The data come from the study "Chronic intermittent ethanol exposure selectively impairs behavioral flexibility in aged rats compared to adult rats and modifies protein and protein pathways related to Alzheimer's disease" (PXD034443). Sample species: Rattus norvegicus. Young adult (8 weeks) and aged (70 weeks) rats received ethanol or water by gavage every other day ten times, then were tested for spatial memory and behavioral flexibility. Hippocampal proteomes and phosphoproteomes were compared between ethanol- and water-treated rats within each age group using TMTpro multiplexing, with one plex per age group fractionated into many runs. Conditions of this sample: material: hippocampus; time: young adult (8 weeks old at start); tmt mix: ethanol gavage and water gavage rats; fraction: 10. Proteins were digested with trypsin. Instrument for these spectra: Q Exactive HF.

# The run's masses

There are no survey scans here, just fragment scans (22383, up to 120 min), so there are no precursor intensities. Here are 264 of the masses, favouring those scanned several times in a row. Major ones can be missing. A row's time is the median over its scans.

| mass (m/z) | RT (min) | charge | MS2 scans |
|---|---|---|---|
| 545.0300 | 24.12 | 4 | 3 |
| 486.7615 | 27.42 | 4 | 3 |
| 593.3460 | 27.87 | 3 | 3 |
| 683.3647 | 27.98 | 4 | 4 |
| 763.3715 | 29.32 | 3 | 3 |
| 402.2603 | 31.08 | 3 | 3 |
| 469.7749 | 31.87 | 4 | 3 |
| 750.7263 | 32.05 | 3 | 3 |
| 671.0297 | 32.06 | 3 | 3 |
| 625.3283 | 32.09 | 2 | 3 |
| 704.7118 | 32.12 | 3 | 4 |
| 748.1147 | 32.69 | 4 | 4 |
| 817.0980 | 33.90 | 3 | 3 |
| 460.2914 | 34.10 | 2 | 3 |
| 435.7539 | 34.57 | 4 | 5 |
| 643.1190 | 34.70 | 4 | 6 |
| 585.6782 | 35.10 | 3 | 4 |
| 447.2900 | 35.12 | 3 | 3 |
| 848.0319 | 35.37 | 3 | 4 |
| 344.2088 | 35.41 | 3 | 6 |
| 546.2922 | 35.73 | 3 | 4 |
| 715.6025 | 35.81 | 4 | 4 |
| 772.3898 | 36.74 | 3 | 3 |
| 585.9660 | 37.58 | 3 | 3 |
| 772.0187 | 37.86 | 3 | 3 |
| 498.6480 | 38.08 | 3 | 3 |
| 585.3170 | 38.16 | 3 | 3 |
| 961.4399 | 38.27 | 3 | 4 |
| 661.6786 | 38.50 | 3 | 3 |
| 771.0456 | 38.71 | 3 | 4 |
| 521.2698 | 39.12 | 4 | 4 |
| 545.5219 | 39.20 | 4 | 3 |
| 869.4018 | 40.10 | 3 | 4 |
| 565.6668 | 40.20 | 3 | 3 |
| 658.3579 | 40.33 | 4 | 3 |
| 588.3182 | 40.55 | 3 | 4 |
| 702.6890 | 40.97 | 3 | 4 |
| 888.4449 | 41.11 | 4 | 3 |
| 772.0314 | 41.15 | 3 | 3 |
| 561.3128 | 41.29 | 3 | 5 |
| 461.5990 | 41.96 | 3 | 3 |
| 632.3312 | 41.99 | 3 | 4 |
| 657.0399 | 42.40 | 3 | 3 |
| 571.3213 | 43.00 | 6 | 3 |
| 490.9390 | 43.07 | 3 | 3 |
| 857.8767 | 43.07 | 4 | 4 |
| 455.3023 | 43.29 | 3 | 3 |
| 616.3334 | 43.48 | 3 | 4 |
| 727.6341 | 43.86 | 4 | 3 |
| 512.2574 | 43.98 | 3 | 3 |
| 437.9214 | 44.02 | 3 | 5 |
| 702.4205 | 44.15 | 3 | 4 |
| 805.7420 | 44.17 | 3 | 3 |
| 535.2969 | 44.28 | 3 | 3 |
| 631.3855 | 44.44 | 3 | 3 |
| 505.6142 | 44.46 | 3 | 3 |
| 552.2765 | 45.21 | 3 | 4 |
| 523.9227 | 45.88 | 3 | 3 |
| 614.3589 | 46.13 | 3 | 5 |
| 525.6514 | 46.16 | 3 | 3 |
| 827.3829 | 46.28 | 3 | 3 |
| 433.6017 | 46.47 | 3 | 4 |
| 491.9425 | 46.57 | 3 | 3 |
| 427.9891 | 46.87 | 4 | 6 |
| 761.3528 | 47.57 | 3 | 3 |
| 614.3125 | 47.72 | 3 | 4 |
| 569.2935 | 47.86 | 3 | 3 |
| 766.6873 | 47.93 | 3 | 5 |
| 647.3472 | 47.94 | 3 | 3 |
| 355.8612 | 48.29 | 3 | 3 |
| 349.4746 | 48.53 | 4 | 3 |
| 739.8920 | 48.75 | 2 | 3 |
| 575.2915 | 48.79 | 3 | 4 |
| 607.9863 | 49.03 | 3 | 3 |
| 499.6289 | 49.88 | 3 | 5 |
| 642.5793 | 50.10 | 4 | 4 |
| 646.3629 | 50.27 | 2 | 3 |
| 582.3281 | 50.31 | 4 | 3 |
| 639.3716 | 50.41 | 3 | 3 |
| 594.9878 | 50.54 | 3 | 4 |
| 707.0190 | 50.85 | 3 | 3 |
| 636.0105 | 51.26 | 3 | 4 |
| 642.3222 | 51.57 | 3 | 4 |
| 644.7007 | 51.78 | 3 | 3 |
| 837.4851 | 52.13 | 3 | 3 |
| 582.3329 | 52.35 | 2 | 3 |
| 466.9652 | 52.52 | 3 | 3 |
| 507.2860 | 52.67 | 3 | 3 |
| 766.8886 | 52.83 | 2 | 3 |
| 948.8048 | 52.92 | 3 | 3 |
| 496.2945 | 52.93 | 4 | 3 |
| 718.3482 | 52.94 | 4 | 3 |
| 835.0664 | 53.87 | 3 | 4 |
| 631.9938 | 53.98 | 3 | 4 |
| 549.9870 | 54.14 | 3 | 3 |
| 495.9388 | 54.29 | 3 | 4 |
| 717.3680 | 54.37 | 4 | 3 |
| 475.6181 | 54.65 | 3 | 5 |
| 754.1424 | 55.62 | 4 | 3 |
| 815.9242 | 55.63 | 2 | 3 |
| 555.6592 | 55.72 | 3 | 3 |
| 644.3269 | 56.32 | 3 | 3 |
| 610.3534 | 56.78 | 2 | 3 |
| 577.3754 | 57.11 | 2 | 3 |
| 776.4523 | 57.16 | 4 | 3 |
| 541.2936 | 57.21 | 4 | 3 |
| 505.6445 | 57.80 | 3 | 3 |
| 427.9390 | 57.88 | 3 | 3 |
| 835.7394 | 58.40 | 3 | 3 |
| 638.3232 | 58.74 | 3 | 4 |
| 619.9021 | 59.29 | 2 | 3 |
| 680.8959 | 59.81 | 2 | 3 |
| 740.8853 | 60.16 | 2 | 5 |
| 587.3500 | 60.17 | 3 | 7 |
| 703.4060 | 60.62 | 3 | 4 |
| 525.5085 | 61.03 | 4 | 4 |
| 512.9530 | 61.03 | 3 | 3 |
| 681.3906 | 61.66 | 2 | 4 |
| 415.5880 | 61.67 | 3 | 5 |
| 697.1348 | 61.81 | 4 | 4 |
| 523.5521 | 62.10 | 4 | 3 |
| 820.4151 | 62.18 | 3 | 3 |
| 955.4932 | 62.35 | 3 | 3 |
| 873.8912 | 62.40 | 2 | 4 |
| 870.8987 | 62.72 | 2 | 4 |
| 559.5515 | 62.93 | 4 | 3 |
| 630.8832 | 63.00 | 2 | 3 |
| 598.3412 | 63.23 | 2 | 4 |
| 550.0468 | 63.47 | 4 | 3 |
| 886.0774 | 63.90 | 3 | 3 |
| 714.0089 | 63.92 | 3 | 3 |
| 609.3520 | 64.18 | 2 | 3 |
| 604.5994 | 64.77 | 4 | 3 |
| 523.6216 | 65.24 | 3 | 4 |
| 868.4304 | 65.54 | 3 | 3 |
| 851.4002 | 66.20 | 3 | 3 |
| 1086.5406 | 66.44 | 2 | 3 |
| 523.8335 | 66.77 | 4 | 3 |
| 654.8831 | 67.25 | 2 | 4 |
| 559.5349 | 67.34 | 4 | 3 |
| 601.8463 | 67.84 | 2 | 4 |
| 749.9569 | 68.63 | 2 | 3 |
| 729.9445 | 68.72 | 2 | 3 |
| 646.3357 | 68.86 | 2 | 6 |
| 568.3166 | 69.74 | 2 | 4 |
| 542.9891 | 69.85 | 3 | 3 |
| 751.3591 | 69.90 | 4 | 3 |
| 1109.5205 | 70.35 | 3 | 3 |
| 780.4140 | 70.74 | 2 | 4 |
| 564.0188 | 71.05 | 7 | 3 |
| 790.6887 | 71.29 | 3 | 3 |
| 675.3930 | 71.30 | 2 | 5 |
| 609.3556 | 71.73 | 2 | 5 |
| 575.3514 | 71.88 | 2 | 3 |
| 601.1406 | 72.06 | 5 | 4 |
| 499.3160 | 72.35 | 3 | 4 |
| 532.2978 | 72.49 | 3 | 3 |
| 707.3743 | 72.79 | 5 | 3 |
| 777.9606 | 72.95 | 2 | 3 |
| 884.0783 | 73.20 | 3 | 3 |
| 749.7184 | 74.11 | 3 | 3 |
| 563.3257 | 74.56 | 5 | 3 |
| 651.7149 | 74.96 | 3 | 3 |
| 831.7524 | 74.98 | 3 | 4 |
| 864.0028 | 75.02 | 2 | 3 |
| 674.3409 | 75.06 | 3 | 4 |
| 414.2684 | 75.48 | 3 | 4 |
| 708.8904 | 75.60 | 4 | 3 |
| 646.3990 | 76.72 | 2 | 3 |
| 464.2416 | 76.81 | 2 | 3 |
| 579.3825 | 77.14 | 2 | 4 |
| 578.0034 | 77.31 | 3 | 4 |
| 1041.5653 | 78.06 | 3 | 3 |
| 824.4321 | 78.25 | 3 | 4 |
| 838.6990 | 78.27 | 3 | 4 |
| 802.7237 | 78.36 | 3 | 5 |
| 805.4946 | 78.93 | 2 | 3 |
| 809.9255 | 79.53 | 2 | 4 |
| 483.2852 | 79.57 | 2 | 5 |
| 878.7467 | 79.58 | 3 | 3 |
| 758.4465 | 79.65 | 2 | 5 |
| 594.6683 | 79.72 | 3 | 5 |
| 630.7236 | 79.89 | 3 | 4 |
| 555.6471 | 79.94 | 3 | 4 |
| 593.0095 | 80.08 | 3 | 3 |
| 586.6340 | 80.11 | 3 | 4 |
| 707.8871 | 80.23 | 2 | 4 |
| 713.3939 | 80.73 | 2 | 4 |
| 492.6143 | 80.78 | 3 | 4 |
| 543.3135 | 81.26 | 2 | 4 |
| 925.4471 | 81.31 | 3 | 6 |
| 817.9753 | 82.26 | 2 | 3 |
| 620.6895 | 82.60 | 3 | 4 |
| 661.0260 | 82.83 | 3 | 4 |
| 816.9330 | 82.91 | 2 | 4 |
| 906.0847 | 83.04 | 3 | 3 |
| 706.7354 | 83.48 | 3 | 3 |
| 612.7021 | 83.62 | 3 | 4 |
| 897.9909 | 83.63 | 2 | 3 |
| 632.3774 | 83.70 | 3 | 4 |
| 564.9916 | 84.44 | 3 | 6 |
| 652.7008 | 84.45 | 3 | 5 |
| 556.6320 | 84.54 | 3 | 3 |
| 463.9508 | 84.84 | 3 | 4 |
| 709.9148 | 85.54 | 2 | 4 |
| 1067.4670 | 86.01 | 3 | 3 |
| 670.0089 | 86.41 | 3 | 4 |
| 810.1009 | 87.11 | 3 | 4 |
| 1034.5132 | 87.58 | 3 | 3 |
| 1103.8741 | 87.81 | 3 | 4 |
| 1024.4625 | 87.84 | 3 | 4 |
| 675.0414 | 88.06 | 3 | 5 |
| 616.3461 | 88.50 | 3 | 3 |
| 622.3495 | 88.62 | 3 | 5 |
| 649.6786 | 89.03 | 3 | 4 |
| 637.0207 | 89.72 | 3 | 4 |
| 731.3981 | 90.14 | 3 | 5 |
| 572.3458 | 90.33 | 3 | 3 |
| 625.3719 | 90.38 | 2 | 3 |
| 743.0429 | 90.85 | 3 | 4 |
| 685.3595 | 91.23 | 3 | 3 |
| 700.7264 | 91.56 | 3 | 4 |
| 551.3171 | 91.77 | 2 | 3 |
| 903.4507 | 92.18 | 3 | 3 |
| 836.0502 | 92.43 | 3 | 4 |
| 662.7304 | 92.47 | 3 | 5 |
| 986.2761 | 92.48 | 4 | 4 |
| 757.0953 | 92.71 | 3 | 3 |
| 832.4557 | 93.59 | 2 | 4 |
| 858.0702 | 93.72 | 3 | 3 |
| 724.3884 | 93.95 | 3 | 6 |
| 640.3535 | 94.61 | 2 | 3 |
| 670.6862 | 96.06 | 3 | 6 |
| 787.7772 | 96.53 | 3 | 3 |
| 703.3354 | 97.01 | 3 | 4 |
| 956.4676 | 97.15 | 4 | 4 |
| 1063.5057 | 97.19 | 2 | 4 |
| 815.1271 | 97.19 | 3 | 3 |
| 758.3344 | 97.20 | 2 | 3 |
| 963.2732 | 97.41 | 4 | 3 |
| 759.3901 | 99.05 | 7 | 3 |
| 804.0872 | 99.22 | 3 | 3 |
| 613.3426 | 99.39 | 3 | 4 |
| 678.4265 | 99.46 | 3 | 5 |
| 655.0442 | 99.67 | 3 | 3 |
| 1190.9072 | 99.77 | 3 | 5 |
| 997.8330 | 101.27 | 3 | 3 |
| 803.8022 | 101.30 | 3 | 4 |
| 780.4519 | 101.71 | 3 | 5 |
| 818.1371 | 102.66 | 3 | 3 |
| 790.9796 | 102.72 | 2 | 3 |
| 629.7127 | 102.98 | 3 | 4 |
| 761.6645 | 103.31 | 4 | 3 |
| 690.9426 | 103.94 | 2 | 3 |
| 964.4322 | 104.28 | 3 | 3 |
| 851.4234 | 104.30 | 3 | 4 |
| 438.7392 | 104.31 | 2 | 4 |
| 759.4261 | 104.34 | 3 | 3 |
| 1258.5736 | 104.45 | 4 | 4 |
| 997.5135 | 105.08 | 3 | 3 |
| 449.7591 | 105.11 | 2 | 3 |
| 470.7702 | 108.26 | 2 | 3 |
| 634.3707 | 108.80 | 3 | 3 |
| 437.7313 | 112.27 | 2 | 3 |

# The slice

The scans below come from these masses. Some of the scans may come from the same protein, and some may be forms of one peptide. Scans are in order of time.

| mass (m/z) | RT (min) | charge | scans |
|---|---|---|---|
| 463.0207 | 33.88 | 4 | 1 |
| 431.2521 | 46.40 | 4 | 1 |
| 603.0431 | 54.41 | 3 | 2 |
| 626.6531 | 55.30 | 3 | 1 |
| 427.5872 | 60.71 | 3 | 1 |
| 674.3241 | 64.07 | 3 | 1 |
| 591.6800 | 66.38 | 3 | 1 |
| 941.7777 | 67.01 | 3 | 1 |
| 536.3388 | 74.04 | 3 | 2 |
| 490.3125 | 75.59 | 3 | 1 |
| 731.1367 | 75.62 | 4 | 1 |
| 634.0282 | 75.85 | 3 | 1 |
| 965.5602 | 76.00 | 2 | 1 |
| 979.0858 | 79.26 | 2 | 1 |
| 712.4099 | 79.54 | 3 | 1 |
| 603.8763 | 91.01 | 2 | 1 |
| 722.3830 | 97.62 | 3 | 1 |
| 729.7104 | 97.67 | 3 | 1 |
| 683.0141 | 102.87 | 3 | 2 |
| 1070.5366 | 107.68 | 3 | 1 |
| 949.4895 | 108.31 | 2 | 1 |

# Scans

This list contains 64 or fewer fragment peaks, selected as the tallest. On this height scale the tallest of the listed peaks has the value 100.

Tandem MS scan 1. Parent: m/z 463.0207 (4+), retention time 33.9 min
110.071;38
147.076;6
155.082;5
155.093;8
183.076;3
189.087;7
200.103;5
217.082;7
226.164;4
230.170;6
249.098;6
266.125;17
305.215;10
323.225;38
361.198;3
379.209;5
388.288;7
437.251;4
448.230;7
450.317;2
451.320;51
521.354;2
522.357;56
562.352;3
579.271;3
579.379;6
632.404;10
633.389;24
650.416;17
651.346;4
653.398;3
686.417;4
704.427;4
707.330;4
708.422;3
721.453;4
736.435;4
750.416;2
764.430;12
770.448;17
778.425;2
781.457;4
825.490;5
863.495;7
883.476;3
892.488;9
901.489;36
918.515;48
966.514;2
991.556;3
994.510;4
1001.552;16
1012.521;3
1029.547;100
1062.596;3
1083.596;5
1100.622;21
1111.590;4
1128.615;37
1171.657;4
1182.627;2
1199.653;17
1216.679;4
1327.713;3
Top candidate: [+304.2071]-HQISMQVAQAK[+304.2071]
P(correct): 99%
Also possible: n/a
Protein: 1-acyl-sn-glycerol-3-phosphate acyltransferase delta (Agpat4, Q924S1)
Explained peaks: {"b6+": 1029.547, "y2+": 522.357, "y1+": 451.320, "immonium H": 110.071, "b7+": 1128.615, "b5+": 901.489, "y3-NH3+": 633.389, "a7+": 1100.622, "y3+": 650.416, "b8+": 1199.653, "b4+": 770.448, "a6+": 1001.552, "cleaved tag": 305.215, "y3-H2O+": 632.404, "internal AQ": 200.103, "a8+": 1171.657, "b7-NH3+": 1111.590, "y4+": 721.453, "y1++": 226.164, "y4-NH3+": 704.427, "b9+": 1327.713, "b6-NH3+": 1012.521, "b5-H2O+": 883.476, "y7-NH3+": 1062.596, "b8-NH3+": 1182.627}

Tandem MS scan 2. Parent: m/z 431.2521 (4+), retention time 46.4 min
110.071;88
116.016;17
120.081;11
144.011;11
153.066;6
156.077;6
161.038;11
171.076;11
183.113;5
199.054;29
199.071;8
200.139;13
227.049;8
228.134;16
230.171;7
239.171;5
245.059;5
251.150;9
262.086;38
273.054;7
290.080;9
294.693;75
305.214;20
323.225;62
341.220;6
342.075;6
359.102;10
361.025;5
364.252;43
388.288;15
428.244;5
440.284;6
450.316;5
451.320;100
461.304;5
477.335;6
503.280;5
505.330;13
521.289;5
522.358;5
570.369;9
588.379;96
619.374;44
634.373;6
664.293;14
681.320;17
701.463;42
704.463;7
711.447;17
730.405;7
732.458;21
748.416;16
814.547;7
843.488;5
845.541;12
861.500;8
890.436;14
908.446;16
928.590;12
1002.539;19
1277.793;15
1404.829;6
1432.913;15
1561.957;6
Top candidate: [+304.2071]-C[+57.0215]ESLNILHK[+304.2071]
P(correct): 99%
Also possible: n/a
Protein: NACHT and WD repeat domain containing 2 (Nwd2, A0A0G2JZT1)
Explained peaks: {"y1+": 451.320, "y2+": 588.379, "immonium H": 110.071, "y2++": 294.693, "y3+": 701.463, "cleaved tag": 305.214, "b3+": 681.320, "b5+": 908.446, "internal LN": 228.134, "b5-H2O+": 890.436, "internal LN-CO": 200.139, "y5+": 928.590, "y2-H2O+": 570.369, "internal LH": 251.150, "precursor++": 861.500, "y4+": 814.547, "internal LNI": 341.220}

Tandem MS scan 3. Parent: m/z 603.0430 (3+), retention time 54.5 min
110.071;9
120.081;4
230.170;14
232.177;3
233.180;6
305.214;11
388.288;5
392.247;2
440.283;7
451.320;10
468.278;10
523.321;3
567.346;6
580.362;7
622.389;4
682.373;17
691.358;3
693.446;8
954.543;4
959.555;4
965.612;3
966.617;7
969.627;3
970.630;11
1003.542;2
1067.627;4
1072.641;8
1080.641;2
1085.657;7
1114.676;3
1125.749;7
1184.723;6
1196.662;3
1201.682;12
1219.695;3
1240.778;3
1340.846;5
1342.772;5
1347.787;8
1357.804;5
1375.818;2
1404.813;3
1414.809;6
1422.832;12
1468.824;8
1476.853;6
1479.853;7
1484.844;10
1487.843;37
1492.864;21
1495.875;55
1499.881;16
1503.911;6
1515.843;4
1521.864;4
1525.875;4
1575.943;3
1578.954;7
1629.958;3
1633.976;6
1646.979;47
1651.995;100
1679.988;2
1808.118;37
Top candidate: [+304.2071]-YVDK[+304.2071]LEK[+304.2071]
P(correct): 90%
Also possible: n/a
Protein: Ubiquitin carboxyl-terminal hydrolase (Usp5, A6ILL7)
Explained peaks: {"b3+": 682.373, "cleaved tag": 305.214, "b1+": 468.278, "y1+": 451.320, "y3+": 693.446, "y4+": 1125.749, "y2+": 580.362, "a1+": 440.283, "b2+": 567.346, "y5+": 1240.778, "b4+": 1114.676}

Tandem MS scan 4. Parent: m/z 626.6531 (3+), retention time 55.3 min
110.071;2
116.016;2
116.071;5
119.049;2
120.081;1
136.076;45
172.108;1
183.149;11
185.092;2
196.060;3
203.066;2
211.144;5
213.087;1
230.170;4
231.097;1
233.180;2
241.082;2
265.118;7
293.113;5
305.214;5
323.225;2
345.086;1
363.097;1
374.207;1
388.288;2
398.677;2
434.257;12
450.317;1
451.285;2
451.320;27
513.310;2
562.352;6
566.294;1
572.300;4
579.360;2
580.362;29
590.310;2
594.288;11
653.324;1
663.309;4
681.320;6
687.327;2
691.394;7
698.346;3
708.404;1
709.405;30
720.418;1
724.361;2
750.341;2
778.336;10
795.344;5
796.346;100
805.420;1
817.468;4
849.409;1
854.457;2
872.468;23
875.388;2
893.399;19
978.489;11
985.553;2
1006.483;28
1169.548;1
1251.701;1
Top candidate: [+304.2071]-EC[+57.0215]SDPLYEEK[+304.2071]
P(correct): 99%
Also possible: n/a
Protein: Thrombospondin type-1 domain-containing protein 7A (Thsd7a, F1MA97)
Explained peaks: {"b4+": 796.346, "immonium Y": 136.076, "y3+": 709.405, "y2+": 580.362, "b6+": 1006.483, "y1+": 451.320, "y4+": 872.468, "b5+": 893.399, "b1+": 434.257, "b2+": 594.288, "internal PL-CO": 183.149, "a6+": 978.489, "b4-H2O+": 778.336, "y3-H2O+": 691.394, "internal YE-CO": 265.118, "b3+": 681.320, "y2-H2O+": 562.352, "internal YE": 293.113, "cleaved tag": 305.214, "internal PL": 211.144, "b3-H2O+": 663.309, "internal DP-CO": 185.092, "y5+": 985.553, "b5-H2O+": 875.388, "y7-H2O++": 590.310, "y4-H2O+": 854.457, "internal SD": 203.066, "internal DP": 213.087, "internal C[+57.0215]SD": 363.097, "a3+": 653.324, "a2+": 566.294, "internal PLY": 374.207, "internal C[+57.0215]SD-H2O": 345.086, "b7+": 1169.548}

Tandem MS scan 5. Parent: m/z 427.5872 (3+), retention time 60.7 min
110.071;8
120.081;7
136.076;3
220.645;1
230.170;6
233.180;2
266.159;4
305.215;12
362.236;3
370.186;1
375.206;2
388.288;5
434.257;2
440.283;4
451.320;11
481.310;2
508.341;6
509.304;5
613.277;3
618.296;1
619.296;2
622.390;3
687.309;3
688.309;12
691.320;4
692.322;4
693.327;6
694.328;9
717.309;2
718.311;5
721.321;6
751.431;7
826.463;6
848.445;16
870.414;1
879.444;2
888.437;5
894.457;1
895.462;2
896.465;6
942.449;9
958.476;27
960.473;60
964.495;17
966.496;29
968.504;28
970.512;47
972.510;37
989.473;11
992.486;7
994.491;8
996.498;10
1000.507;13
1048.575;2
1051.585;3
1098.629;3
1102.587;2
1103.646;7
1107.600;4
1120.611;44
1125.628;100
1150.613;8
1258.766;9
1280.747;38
Top candidate: [+304.2071]-APGENGK[+304.2071]
P(correct): 90%
Also possible: n/a
Protein: U6 snRNA-associated Sm-like protein LSm2 (Lsm2, A6KTP7)
Explained peaks: {"precursor+": 1280.747, "cleaved tag": 305.215, "y1+": 451.320, "y4+": 751.431, "y2+": 508.341, "y3+": 622.390}

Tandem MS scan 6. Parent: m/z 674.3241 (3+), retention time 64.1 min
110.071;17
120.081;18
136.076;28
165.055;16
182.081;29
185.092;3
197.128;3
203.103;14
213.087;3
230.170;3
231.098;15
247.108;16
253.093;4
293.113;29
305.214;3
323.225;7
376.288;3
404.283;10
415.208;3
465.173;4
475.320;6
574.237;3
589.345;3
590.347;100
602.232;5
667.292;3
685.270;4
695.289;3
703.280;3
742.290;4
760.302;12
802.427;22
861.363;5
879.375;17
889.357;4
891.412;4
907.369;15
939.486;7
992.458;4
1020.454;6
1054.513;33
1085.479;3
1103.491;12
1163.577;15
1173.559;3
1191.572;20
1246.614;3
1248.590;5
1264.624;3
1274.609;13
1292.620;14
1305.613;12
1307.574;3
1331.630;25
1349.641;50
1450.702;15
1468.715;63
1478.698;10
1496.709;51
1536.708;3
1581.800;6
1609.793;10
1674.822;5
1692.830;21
Top candidate: [+304.2071]-VADPDHDHTGFLTEY
P(correct): 99%
Also possible: n/a
Protein: Mitogen-activated protein kinase 1 (Mapk1, P63086)
Explained peaks: {"b3+": 590.347, "a11+": 1468.715, "b11+": 1496.709, "b10+": 1349.641, "b7+": 1054.513, "y1+": 182.081, "y2-H2O+": 293.113, "immonium Y": 136.076, "b10-H2O+": 1331.630, "b5+": 802.427, "b13-H2O+": 1692.830, "b8+": 1191.572, "immonium F": 120.081, "immonium H": 110.071, "a8+": 1163.577, "internal TE": 231.098, "b9+": 1292.620, "internal TE-CO": 203.103, "b9-H2O+": 1274.609, "b1+": 404.283, "b12+": 1609.793, "b11-H2O+": 1478.698, "b6+": 939.486, "b2+": 475.320, "a12+": 1581.800, "internal PDHDH": 602.232, "internal DPDH": 465.173, "internal DH": 253.093, "a1+": 376.288, "internal DP": 213.087, "a9+": 1264.624, "internal PDHDHT": 703.280, "internal DP-CO": 185.092, "b8-H2O+": 1173.559, "cleaved tag": 305.214}

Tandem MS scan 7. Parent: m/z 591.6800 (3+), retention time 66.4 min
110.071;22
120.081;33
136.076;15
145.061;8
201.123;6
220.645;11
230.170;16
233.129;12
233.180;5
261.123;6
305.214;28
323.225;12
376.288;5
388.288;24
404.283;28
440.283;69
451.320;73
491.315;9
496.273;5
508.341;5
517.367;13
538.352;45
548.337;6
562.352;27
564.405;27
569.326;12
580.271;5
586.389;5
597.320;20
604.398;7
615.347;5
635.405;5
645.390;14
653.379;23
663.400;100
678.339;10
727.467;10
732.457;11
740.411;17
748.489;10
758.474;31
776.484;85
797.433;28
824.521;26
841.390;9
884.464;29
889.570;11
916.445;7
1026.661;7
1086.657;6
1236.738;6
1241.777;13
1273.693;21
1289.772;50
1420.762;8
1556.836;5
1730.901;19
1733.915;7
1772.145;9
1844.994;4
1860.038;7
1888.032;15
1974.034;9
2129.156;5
Top candidate: [+304.2071]-VSATLLSGSDSK[+304.2071]
P(correct): 99%
Also possible: n/a
Protein: Complement C4 (C4, P08649)
Explained peaks: {"b4+": 663.400, "b5+": 776.484, "y1+": 451.320, "y2+": 538.352, "b5-H2O+": 758.474, "y6+": 884.464, "cleaved tag": 305.214, "y5+": 797.433, "b1+": 404.283, "b3+": 562.352, "y3+": 653.379, "y4+": 740.411, "b4-H2O+": 645.390, "b6+": 889.570, "a5+": 748.489, "b2+": 491.315, "internal SG": 145.061, "internal LS": 201.123, "a4+": 635.405, "a1+": 376.288}

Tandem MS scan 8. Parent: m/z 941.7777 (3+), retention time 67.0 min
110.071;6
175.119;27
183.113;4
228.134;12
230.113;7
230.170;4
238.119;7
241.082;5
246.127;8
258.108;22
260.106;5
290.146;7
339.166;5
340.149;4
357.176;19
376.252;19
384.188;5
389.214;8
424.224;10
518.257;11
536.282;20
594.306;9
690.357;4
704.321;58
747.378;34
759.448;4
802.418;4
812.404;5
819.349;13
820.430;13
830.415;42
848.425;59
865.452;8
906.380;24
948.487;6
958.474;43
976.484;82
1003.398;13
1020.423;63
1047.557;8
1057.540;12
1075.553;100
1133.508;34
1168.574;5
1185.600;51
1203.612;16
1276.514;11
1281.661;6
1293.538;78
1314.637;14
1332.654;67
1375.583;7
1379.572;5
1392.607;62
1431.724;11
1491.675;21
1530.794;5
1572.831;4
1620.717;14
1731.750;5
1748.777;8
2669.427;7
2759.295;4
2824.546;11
Top candidate: [+304.2071]-AC[+57.0215]GPGTQVQEVVC[+57.0215]INSDGEEVDR
P(correct): 99%
Also possible: n/a
Protein: Thrombospondin type-1 domain-containing protein 7A (Thsd7a, F1MA97)
Explained peaks: {"b8+": 1075.553, "b7+": 976.484, "y11+": 1293.538, "b10+": 1332.654, "y9+": 1020.423, "y12+": 1392.607, "b6+": 848.425, "y6+": 704.321, "b9-H2O+": 1185.600, "b7-H2O+": 958.474, "b6-H2O+": 830.415, "y10+": 1133.508, "b5+": 747.378, "y1+": 175.119, "y8+": 906.380, "internal QE": 258.108, "y13+": 1491.675, "b2+": 536.282, "b1+": 376.252, "internal VQE": 357.176, "b9+": 1203.612, "y14+": 1620.717, "b10-H2O+": 1314.637, "a6+": 820.430, "y9-NH3+": 1003.398, "y7+": 819.349, "internal QV": 228.134, "b8-H2O+": 1057.540, "y4+": 518.257, "b11+": 1431.724, "y11-NH3+": 1276.514, "y15+": 1748.777, "y3+": 389.214, "a8+": 1047.557, "y2+": 290.146, "y12-NH3+": 1375.583, "internal TQ": 230.113, "a7+": 948.487, "internal VQE-H2O": 339.166, "internal VC[+57.0215]": 260.106, "y15-NH3+": 1731.750, "internal PGTQ": 384.188, "b12+": 1530.794, "b4+": 690.357}

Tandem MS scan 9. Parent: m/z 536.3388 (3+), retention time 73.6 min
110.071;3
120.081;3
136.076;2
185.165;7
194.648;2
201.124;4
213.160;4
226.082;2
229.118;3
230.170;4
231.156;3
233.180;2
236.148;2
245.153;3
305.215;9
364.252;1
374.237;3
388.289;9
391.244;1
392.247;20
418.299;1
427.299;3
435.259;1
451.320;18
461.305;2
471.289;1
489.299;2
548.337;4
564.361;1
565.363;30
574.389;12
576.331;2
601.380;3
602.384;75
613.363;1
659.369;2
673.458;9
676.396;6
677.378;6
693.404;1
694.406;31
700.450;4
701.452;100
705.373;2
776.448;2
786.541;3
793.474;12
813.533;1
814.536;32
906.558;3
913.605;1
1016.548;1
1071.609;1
Top candidate: [+304.2071]-SPIVLVENK[+304.2071]
P(correct): 99%
Also possible: n/a
Protein: Protein prenyltransferase alpha subunit repeat containing 1 (Ptar1, D3ZWG9)
Explained peaks: {"b4+": 701.452, "b3+": 602.384, "b5+": 814.536, "y3+": 694.406, "y2+": 565.363, "b1+": 392.247, "y1+": 451.320, "y4+": 793.474, "a3+": 574.389, "cleaved tag": 305.215, "a4+": 673.458, "internal IV-CO": 185.165, "y3-H2O+": 676.396, "y3-NH3+": 677.378, "y2-NH3+": 548.337, "internal IV": 213.160, "internal VE-CO": 201.124, "internal VE": 229.118, "a5+": 786.541, "y5+": 906.558, "y4-NH3+": 776.448, "a2+": 461.305, "b2+": 489.299, "b6+": 913.605, "a1+": 364.252, "b2-H2O+": 471.289}

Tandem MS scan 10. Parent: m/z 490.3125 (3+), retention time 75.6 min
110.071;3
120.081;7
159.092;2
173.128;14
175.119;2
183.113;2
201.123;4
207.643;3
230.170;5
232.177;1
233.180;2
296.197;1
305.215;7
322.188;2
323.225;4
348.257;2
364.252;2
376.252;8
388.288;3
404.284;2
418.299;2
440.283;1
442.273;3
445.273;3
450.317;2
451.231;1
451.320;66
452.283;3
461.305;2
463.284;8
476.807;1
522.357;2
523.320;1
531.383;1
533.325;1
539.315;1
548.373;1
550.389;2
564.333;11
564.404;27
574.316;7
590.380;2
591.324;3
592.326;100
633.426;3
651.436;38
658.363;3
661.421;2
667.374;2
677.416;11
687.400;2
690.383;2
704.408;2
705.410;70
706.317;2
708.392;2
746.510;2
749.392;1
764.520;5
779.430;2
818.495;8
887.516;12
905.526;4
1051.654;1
Top candidate: [+304.2071]-ASEILSLK[+304.2071]
P(correct): 99%
Also possible: n/a
Protein: Leucine zipper putative tumor suppressor 1 (Lzts1, Q8CFC9)
Explained peaks: {"b3+": 592.326, "b4+": 705.410, "y1+": 451.320, "y3+": 651.436, "y2+": 564.404, "internal LS-CO": 173.128, "b6-H2O+": 887.516, "a4+": 677.416, "a3+": 564.333, "b5+": 818.495, "b1+": 376.252, "b2+": 463.284, "cleaved tag": 305.215, "b3-H2O+": 574.316, "y4+": 764.520, "internal LS": 201.123, "b6+": 905.526, "b2-H2O+": 445.273, "y3-H2O+": 633.426, "internal LS-H2O": 183.113, "b4-H2O+": 687.400, "a1+": 348.257, "y4-H2O+": 746.510}

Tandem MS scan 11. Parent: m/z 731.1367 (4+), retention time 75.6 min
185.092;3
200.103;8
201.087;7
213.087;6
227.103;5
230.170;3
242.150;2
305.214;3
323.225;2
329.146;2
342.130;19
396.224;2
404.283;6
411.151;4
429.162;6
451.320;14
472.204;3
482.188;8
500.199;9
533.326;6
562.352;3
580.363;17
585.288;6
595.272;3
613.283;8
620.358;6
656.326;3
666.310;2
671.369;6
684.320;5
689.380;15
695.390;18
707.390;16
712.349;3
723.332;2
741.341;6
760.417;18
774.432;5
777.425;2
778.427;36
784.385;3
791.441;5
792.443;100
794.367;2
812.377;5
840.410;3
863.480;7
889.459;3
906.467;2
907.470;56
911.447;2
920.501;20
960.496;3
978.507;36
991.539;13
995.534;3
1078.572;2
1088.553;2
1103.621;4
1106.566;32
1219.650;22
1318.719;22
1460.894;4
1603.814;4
Top candidate: [+304.2071]-VESSAEAQIVPEDSALAGAPDEK[+304.2071]
P(correct): 99%
Also possible: n/a
Protein: Microtubule-associated protein (Map2, A0A8I6GHK9)
Explained peaks: {"y4+": 792.443, "b6+": 907.470, "b7+": 978.507, "b5+": 778.427, "b8+": 1106.566, "b9+": 1219.650, "b10+": 1318.719, "y6+": 920.501, "internal PED": 342.130, "y3+": 695.390, "b5-H2O+": 760.417, "y2+": 580.363, "b4+": 707.390, "b4-H2O+": 689.380, "y1+": 451.320, "y7+": 991.539, "internal PEDSA": 500.199, "internal AQ": 200.103, "internal PEDSAL": 613.283, "y5+": 863.480, "internal AE": 201.087, "internal PD": 213.087, "b1+": 404.283, "b3+": 620.358, "internal PEDS": 429.162, "b2+": 533.326, "internal PE": 227.103, "y4-H2O+": 774.432, "y13+": 1603.814, "internal PD-CO": 185.092, "y2-H2O+": 562.352, "b6-H2O+": 889.459, "b7-H2O+": 960.496, "cleaved tag": 305.214, "internal QI": 242.150, "a8+": 1078.572, "internal EAQ": 329.146, "b8-H2O+": 1088.553}

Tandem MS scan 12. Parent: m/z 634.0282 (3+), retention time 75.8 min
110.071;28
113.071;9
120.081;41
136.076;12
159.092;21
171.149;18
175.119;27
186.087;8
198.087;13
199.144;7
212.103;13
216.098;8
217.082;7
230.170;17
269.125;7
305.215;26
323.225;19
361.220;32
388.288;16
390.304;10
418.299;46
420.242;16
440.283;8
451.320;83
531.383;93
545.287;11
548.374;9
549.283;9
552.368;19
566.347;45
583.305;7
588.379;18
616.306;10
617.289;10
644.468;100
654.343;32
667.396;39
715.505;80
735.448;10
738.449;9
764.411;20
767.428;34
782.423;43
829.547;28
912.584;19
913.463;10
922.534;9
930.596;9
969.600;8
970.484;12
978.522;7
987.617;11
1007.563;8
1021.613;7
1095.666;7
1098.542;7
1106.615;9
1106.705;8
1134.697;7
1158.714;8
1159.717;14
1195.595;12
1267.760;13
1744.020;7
Top candidate: [+304.2071]-ILIANTGMDTDK[+304.2071]
P(correct): 99%
Also possible: n/a
Protein: T-complex protein 1 subunit beta (Cct2, Q5XIM9)
Explained peaks: {"b3+": 644.468, "b2+": 531.383, "y1+": 451.320, "b4+": 715.505, "b1+": 418.299, "y2+": 566.347, "y4+": 782.423, "y3+": 667.396, "b5+": 829.547, "cleaved tag": 305.215, "y4-H2O+": 764.411, "b6-H2O+": 912.584, "internal NT-H2O": 198.087, "y6+": 970.484, "b7+": 987.617, "a1+": 390.304, "y5+": 913.463, "b6+": 930.596, "internal NT": 216.098, "b7-H2O+": 969.600, "internal AN": 186.087, "internal DT": 217.082}

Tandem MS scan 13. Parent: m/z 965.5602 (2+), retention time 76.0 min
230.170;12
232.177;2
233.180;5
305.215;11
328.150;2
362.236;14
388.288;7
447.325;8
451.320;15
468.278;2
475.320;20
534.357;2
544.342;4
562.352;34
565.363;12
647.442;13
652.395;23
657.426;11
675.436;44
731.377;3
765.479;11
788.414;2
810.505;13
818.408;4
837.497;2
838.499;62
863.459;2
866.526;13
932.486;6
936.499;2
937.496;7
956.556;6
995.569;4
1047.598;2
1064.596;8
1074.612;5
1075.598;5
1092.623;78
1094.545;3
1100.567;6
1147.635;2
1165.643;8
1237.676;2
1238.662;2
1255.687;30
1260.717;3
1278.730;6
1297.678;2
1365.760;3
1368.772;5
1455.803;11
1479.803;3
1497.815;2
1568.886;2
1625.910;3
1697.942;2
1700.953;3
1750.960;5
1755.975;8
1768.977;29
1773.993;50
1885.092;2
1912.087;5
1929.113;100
Top candidate: [+304.2071]-GISIYPETLSNK[+304.2071]
P(correct): 99%
Also possible: n/a
Protein: Synaptotagmin-11 (Syt11, O08835)
Explained peaks: {"y7+": 1092.623, "b5+": 838.499, "b4+": 675.436, "b3+": 562.352, "y8+": 1255.687, "y3+": 652.395, "b2+": 475.320, "y1+": 451.320, "b1+": 362.236, "y5+": 866.526, "a4+": 647.442, "a5+": 810.505, "y2+": 565.363, "b4-H2O+": 657.426, "y10+": 1455.803, "y4+": 765.479, "cleaved tag": 305.215, "b7+": 1064.596, "a2+": 447.325, "b8+": 1165.643, "b9+": 1278.730, "precursor-H2O++": 956.556, "y7-NH3+": 1075.598, "y9+": 1368.772, "y7-H2O+": 1074.612, "b3-H2O+": 544.342, "y6+": 995.569, "b11+": 1479.803, "b10+": 1365.760, "b9-H2O+": 1260.717, "y8-NH3+": 1238.662, "y11+": 1568.886, "a3+": 534.357, "y8-H2O+": 1237.676, "internal PET": 328.150, "b8-H2O+": 1147.635}

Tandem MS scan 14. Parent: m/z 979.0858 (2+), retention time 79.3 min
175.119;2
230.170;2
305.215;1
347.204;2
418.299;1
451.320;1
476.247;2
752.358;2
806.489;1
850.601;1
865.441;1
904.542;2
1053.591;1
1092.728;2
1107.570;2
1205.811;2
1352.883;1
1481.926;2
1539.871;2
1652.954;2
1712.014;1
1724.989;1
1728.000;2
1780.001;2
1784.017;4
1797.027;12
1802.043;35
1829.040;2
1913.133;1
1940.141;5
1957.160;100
Top candidate: [+304.2071]-LK[+304.2071]ELIFEETAR
P(correct): 90%
Also possible: n/a
Protein: Mitogen-activated protein kinase 1 (Mapk1, P63086)
Explained peaks: {"precursor+": 1957.160, "b5+": 1205.811, "y10+": 1539.871, "y1+": 175.119, "y4+": 476.247, "b7+": 1481.926, "b4+": 1092.728, "y6+": 752.358, "y3+": 347.204, "y9+": 1107.570, "b1+": 418.299, "b6+": 1352.883, "cleaved tag": 305.215, "b9+": 1712.014, "y7+": 865.441, "b2+": 850.601}

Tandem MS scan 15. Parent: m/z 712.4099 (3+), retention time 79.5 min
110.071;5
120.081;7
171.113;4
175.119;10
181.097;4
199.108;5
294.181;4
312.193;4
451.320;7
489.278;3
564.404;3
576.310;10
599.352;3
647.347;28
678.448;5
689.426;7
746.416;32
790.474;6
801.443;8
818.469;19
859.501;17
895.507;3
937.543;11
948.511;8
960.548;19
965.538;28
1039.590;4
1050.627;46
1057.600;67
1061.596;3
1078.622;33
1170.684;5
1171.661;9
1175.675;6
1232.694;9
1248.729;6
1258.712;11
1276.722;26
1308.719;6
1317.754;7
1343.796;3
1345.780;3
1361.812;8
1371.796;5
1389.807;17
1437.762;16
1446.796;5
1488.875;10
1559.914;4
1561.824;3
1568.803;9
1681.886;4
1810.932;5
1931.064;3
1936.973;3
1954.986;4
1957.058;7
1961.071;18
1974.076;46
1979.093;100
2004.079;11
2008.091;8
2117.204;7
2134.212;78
Top candidate: [+304.2071]-LRDEFIPTIVASSNLR
P(correct): 99%
Also possible: n/a
Protein: NACHT and WD repeat domain containing 2 (Nwd2, A0A0G2JZT1)
Explained peaks: {"y10+": 1057.600, "a6+": 1050.627, "b6+": 1078.622, "y7+": 746.416, "y6+": 647.347, "b5+": 965.538, "b8+": 1276.722, "b4+": 818.469, "y9+": 960.548, "y8+": 859.501, "b9+": 1389.807, "a5+": 937.543, "b8-H2O+": 1258.712, "y5+": 576.310, "y1+": 175.119, "b10+": 1488.875, "b5-NH3+": 948.511, "a9+": 1361.812, "b4-NH3+": 801.443, "y12+": 1317.754, "immonium F": 120.081, "b3+": 689.426, "b7+": 1175.675, "a8+": 1248.729, "a4+": 790.474, "internal PT": 199.108, "y11+": 1170.684, "y13+": 1446.796, "b9-H2O+": 1371.796, "b11+": 1559.914, "internal VA": 171.113, "internal PT-H2O": 181.097, "internal IPT-H2O": 294.181, "y10-H2O+": 1039.590, "internal IPT": 312.193, "y14+": 1561.824, "b6-NH3+": 1061.596, "y4+": 489.278}

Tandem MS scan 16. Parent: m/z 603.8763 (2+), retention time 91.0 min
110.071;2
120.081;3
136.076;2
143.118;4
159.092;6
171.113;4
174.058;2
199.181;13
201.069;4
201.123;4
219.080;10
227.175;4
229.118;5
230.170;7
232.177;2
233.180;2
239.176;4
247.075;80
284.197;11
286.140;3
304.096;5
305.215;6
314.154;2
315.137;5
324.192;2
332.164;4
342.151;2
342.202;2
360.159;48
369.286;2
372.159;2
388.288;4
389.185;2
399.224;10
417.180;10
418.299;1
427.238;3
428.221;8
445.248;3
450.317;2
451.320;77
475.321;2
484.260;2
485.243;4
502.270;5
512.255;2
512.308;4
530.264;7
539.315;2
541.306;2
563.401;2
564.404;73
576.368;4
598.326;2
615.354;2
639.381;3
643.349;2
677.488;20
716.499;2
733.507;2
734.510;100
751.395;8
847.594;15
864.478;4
Top candidate: MDLIGLLK[+304.2071]
P(correct): 99%
Also possible: n/a
Protein: 1-acyl-sn-glycerol-3-phosphate acyltransferase delta (Agpat4, Q924S1)
Explained peaks: {"y4+": 734.510, "b2+": 247.075, "y1+": 451.320, "y2+": 564.404, "b3+": 360.159, "y3+": 677.488, "y5+": 847.594, "internal LI-CO": 199.181, "internal LIG": 284.197, "a2+": 219.080, "internal DLIG": 399.224, "b5+": 530.264, "cleaved tag": 305.215, "internal DL": 229.118, "a5+": 502.270, "a3+": 332.164, "internal IG": 171.113, "internal LI": 227.175, "internal DL-CO": 201.123, "internal IG-CO": 143.118, "internal DLI": 342.202, "y4-H2O+": 716.499, "b5-H2O+": 512.255, "b3-H2O+": 342.151, "b6+": 643.349, "a6+": 615.354}

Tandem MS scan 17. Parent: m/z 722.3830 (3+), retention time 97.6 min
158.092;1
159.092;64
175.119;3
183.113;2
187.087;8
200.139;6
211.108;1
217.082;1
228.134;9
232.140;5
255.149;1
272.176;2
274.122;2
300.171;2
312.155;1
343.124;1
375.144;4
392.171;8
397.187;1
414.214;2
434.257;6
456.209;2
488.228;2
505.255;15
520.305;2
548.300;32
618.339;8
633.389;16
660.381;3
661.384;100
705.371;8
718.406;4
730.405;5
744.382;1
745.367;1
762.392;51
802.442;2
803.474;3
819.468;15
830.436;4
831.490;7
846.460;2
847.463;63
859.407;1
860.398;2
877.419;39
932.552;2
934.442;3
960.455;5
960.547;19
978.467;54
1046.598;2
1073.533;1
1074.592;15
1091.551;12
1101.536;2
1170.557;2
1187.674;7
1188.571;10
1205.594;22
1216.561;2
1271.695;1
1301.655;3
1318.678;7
Top candidate: [+304.2071]-ENLWLNLTDGSILC[+57.0215]GR
P(correct): 99%
Also possible: n/a
Protein: Ubiquitin carboxyl-terminal hydrolase (Usp5, A6ILL7)
Explained peaks: {"b3+": 661.384, "immonium W": 159.092, "b4+": 847.463, "y9+": 978.467, "y7+": 762.392, "y8+": 877.419, "b2+": 548.300, "y11+": 1205.594, "b5+": 960.547, "a3+": 633.389, "b6+": 1074.592, "a4+": 819.468, "y4+": 505.255, "y10+": 1091.551, "y11-NH3+": 1188.571, "internal NL": 228.134, "y3+": 392.171, "y5+": 618.339, "y6+": 705.371, "y12+": 1318.678, "b7+": 1187.674, "internal NL-CO": 200.139, "b1+": 434.257, "y9-H2O+": 960.455, "y2+": 232.140, "y3-NH3+": 375.144, "b4-NH3+": 830.436, "y12-NH3+": 1301.655, "y1+": 175.119, "internal LW-CO": 272.176, "y4-NH3+": 488.228, "internal LW": 300.171, "a2+": 520.305, "y8-NH3+": 860.398, "a5+": 932.552, "internal LC[+57.0215]": 274.122, "internal NLW": 414.214, "a6+": 1046.598, "y8-H2O+": 859.407, "y7-H2O+": 744.382, "y7-NH3+": 745.367, "b8-NH3+": 1271.695, "y10-H2O+": 1073.533, "y1-NH3+": 158.092, "internal TD": 217.082}

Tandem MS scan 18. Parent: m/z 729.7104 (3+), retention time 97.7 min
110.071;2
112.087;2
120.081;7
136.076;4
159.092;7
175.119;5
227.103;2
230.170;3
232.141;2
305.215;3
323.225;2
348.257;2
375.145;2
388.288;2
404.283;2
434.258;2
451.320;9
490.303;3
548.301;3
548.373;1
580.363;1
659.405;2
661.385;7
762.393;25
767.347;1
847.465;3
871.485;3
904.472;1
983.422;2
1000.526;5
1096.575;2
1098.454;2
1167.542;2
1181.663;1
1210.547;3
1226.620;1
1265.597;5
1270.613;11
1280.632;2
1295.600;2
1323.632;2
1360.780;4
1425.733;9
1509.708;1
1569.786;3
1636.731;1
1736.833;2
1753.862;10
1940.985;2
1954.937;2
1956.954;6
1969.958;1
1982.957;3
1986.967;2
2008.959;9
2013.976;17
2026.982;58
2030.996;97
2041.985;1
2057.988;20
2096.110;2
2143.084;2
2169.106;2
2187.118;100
Against scan 17, the neutral mass is about 21.98 Da heavier. The peaks in common include scan 17's b1+, b2+, b3+, b4+, y1+, y2+ and y7+.
Top candidate: [+304.2071]-ENLWLNLTDGSILC[+57.0215]GR + a sodium ion in place of a proton (+21.982 Da) (site open)
P(correct): 90%
Also possible: n/a
Protein: Ubiquitin carboxyl-terminal hydrolase (Usp5, A6ILL7)
Explained peaks: {"precursor+": 2187.118, "y7+": 762.393, "y15+": 1753.862, "b9+": 1425.733, "immonium W": 159.092, "b3+": 661.385, "y1+": 175.119, "b4+": 847.465, "y11-NH3+": 1210.547, "b11+": 1569.786, "cleaved tag": 305.215, "b2+": 548.301, "y9-NH3+": 983.422, "y12-NH3+": 1323.632, "b1+": 434.258, "y15-NH3+": 1736.833, "y2+": 232.141, "y3-NH3+": 375.145, "immonium R-NH3": 112.087, "y13-NH3+": 1509.708}

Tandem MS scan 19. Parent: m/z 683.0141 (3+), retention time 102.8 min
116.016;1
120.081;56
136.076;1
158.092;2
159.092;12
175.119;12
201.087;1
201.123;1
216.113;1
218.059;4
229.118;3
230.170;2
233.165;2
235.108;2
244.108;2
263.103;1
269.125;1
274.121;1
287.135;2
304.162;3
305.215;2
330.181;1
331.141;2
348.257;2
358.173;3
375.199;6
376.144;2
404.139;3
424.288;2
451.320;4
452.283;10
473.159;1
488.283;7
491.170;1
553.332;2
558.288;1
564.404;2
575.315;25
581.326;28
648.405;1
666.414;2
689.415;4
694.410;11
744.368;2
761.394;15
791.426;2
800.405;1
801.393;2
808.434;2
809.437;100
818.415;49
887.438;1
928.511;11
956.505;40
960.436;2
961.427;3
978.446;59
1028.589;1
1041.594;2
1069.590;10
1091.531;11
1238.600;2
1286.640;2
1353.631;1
Top candidate: [+304.2071]-FEIDFLC[+57.0215]GWSLAER
P(correct): 99%
Also possible: n/a
Protein: 1-acyl-sn-glycerol-3-phosphate acyltransferase delta (Agpat4, Q924S1)
Explained peaks: {"b4+": 809.437, "y8+": 978.446, "immonium F": 120.081, "y7+": 818.415, "b5+": 956.505, "b2+": 581.326, "y5+": 575.315, "y6+": 761.394, "immonium W": 159.092, "y1+": 175.119, "b3+": 694.410, "y9+": 1091.531, "a5+": 928.511, "b1+": 452.283, "b6+": 1069.590, "y4+": 488.283, "y3+": 375.199, "internal C[+57.0215]G": 218.059, "internal ID": 229.118, "y2+": 304.162, "y8-NH3+": 961.427, "internal C[+57.0215]GW": 404.139, "y3-NH3+": 358.173, "a2+": 553.332, "y10+": 1238.600, "y8-H2O+": 960.436, "cleaved tag": 305.215, "a6+": 1041.594, "b4-H2O+": 791.426, "b8+": 1286.640, "a3+": 666.414, "internal GWS": 331.141, "internal DF-CO": 235.108, "y1-NH3+": 158.092, "a1+": 424.288, "y6-NH3+": 744.368, "y2-NH3+": 287.135, "internal GW": 244.108, "y7-NH3+": 801.393, "y11+": 1353.631, "internal AE": 201.087, "internal SL": 201.123, "internal DF": 263.103, "internal C[+57.0215]GWS": 491.170, "y7-H2O+": 800.405, "internal LC[+57.0215]": 274.121, "y5-NH3+": 558.288, "internal GW-CO": 216.113}

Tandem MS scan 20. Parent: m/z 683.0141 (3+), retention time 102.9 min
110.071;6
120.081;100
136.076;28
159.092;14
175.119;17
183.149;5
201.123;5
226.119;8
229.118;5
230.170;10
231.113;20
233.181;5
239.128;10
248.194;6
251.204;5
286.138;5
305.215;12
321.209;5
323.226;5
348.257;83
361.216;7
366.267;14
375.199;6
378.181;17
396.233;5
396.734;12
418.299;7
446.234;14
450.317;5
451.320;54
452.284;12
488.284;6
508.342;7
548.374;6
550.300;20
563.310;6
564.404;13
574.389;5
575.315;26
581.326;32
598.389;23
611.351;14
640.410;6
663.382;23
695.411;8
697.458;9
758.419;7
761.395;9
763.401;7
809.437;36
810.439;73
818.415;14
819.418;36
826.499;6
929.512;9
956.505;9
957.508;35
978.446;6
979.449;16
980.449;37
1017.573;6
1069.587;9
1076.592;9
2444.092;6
Same precursor as scan 19 and at about the same time. The peaks in common include scan 19's b6+, y1+, y3+, y4+, y5+, y6+, y7+ and y8+.
Top candidate: [+304.2071]-FEIDFLC[+57.0215]GWSLAER
P(correct): 99%
Also possible: n/a
Protein: 1-acyl-sn-glycerol-3-phosphate acyltransferase delta (Agpat4, Q924S1)
Explained peaks: {"immonium F": 120.081, "b4+": 809.437, "b2+": 581.326, "y5+": 575.315, "y1+": 175.119, "immonium W": 159.092, "y7+": 818.415, "b1+": 452.284, "cleaved tag": 305.215, "b6+": 1069.587, "b5+": 956.505, "y6+": 761.395, "y4+": 488.284, "y3+": 375.199, "y8+": 978.446, "b2-H2O+": 563.310}

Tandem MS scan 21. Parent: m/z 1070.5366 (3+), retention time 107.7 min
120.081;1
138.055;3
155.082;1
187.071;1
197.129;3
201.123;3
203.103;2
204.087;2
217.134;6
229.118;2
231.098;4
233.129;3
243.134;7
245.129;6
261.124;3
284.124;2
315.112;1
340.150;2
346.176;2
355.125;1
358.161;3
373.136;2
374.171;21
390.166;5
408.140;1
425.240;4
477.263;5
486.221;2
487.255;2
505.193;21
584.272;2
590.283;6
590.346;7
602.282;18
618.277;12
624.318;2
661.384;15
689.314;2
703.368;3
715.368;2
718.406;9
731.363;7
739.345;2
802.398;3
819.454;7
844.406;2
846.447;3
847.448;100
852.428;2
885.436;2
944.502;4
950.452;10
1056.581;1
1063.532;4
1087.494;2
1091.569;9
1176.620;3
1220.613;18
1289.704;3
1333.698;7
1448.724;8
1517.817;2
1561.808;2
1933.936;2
Top candidate: [+304.2071]-GDIAGEPFEIDLEGADIPYEDIIATEI
P(correct): 90%
Also possible: n/a
Protein: Leucine zipper putative tumor suppressor 1 (Lzts1, Q8CFC9)
Explained peaks: {"b6+": 847.448, "internal PYED": 505.193, "internal EPF": 374.171, "internal PFEID": 602.282, "b9+": 1220.613, "b4+": 661.384, "internal PYEDI": 618.277, "b5+": 718.406, "b8+": 1091.569, "b11+": 1448.724, "internal PYEDII": 731.363, "b3+": 590.346, "y2-H2O+": 243.134, "a6+": 819.454, "b10+": 1333.698, "internal PF": 245.129, "internal PF-CO": 217.134, "internal PYE": 390.166, "b2+": 477.263, "internal TE": 231.098, "b7+": 944.502, "internal PY-CO": 233.129, "internal PY": 261.124, "internal EID": 358.161, "internal DI-CO": 201.123, "internal PFEI": 487.255, "internal DI": 229.118, "internal TE-CO": 203.103, "internal GEP": 284.124, "internal EID-H2O": 340.150, "b16+": 1933.936, "b12+": 1561.808, "internal PFEIDL": 715.368, "internal EGAD": 373.136, "immonium F": 120.081, "internal GE": 187.071, "internal YED": 408.140}

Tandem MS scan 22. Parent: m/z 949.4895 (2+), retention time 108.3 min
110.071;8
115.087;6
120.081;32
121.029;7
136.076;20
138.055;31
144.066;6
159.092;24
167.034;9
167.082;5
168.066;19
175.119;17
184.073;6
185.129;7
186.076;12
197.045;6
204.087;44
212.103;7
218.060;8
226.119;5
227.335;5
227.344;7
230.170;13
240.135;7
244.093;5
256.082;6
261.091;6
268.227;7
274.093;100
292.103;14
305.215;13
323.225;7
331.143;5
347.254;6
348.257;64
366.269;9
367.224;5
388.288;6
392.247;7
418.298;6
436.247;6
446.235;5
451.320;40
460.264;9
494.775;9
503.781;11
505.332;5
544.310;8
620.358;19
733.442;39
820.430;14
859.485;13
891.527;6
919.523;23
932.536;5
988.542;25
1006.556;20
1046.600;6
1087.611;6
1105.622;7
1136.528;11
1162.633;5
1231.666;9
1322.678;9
Top candidate: [+304.2071]-SIDIWSVGC[+57.0215]ILAEM
P(correct): 99%
Also possible: n/a
Protein: Mitogen-activated protein kinase 1 (Mapk1, P63086) (or a close relative)
Explained peaks: {"b4+": 733.442, "b6-H2O+": 988.542, "immonium W": 159.092, "b5+": 919.523, "b6+": 1006.556, "b3+": 620.358, "cleaved tag": 305.215, "b9+": 1322.678, "b7+": 1105.622, "b1+": 392.247, "b7-H2O+": 1087.611, "y2-H2O+": 261.091, "a5+": 891.527, "internal GC[+57.0215]I": 331.143, "b2+": 505.332}

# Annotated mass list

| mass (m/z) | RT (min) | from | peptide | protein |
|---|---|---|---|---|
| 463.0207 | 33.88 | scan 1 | [+304.2071]-HQISMQVAQAK[+304.2071] | Agpat4 |
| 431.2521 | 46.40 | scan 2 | [+304.2071]-C[+57.0215]ESLNILHK[+304.2071] | Nwd2 |
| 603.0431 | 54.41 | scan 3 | [+304.2071]-YVDK[+304.2071]LEK[+304.2071] | Usp5 |
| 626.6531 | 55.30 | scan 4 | [+304.2071]-EC[+57.0215]SDPLYEEK[+304.2071] | Thsd7a |
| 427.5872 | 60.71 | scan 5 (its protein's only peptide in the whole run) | [+304.2071]-APGENGK[+304.2071] | Lsm2 (rests on one peptide) |
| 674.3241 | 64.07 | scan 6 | [+304.2071]-VADPDHDHTGFLTEY | Mapk1 |
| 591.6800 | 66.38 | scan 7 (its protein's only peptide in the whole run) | [+304.2071]-VSATLLSGSDSK[+304.2071] | C4 (rests on one peptide) |
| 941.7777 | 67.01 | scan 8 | [+304.2071]-AC[+57.0215]GPGTQVQEVVC[+57.0215]INSDGEEVDR | Thsd7a |
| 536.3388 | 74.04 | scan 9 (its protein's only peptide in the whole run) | [+304.2071]-SPIVLVENK[+304.2071] | Ptar1 (rests on one peptide) |
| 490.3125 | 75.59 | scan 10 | [+304.2071]-ASEILSLK[+304.2071] | Lzts1 |
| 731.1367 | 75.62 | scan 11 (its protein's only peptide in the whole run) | [+304.2071]-VESSAEAQIVPEDSALAGAPDEK[+304.2071] | Map2 (rests on one peptide) |
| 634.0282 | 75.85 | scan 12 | [+304.2071]-ILIANTGMDTDK[+304.2071] | Cct2 |
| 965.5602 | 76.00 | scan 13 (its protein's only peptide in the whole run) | [+304.2071]-GISIYPETLSNK[+304.2071] | Syt11 (rests on one peptide) |
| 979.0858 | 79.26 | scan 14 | [+304.2071]-LK[+304.2071]ELIFEETAR | Mapk1 |
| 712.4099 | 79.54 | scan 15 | [+304.2071]-LRDEFIPTIVASSNLR | Nwd2 |
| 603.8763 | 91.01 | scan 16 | MDLIGLLK[+304.2071] | Agpat4 |
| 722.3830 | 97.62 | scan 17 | [+304.2071]-ENLWLNLTDGSILC[+57.0215]GR | Usp5 |
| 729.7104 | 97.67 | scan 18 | [+304.2071]-ENLWLNLTDGSILC[+57.0215]GR + a sodium ion in place of a proton (+21.982 Da) (site open) | Usp5 |
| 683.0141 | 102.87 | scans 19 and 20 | [+304.2071]-FEIDFLC[+57.0215]GWSLAER | Agpat4 |
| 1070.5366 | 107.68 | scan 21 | [+304.2071]-GDIAGEPFEIDLEGADIPYEDIIATEI | Lzts1 |
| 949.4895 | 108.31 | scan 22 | [+304.2071]-SIDIWSVGC[+57.0215]ILAEM | Mapk1 (or a close relative) |

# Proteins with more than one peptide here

- Scans 1, 16, 19 and 20: 3 peptides of 1-acyl-sn-glycerol-3-phosphate acyltransferase delta (Agpat4, Q924S1). These scans cover residues 1-8, 98-111 and 185-195 of its 378 residues.
- Scans 2 and 15: 2 peptides of NACHT and WD repeat domain containing 2 (Nwd2, A0A0G2JZT1). These scans cover residues 313-328 and 403-411 of its 1754 residues.
- Scans 3, 17 and 18: 2 peptides of Ubiquitin carboxyl-terminal hydrolase (Usp5, A6ILL7). These scans cover residues 206-221 and 354-360 of its 858 residues.
- Scans 4 and 8: 2 peptides of Thrombospondin type-1 domain-containing protein 7A (Thsd7a, F1MA97). These scans cover residues 580-602 and 802-811 of its 1645 residues.
- Scans 6, 14 and 22: 3 peptides of Mitogen-activated protein kinase 1 (Mapk1, P63086). These scans cover residues 171-185, 206-219 and 341-351 of its 358 residues. 1 of the peptides could also come from a close relative.
- Scans 10 and 21: 2 peptides of Leucine zipper putative tumor suppressor 1 (Lzts1, Q8CFC9). These scans cover residues 407-414 and 575-601 of its 601 residues.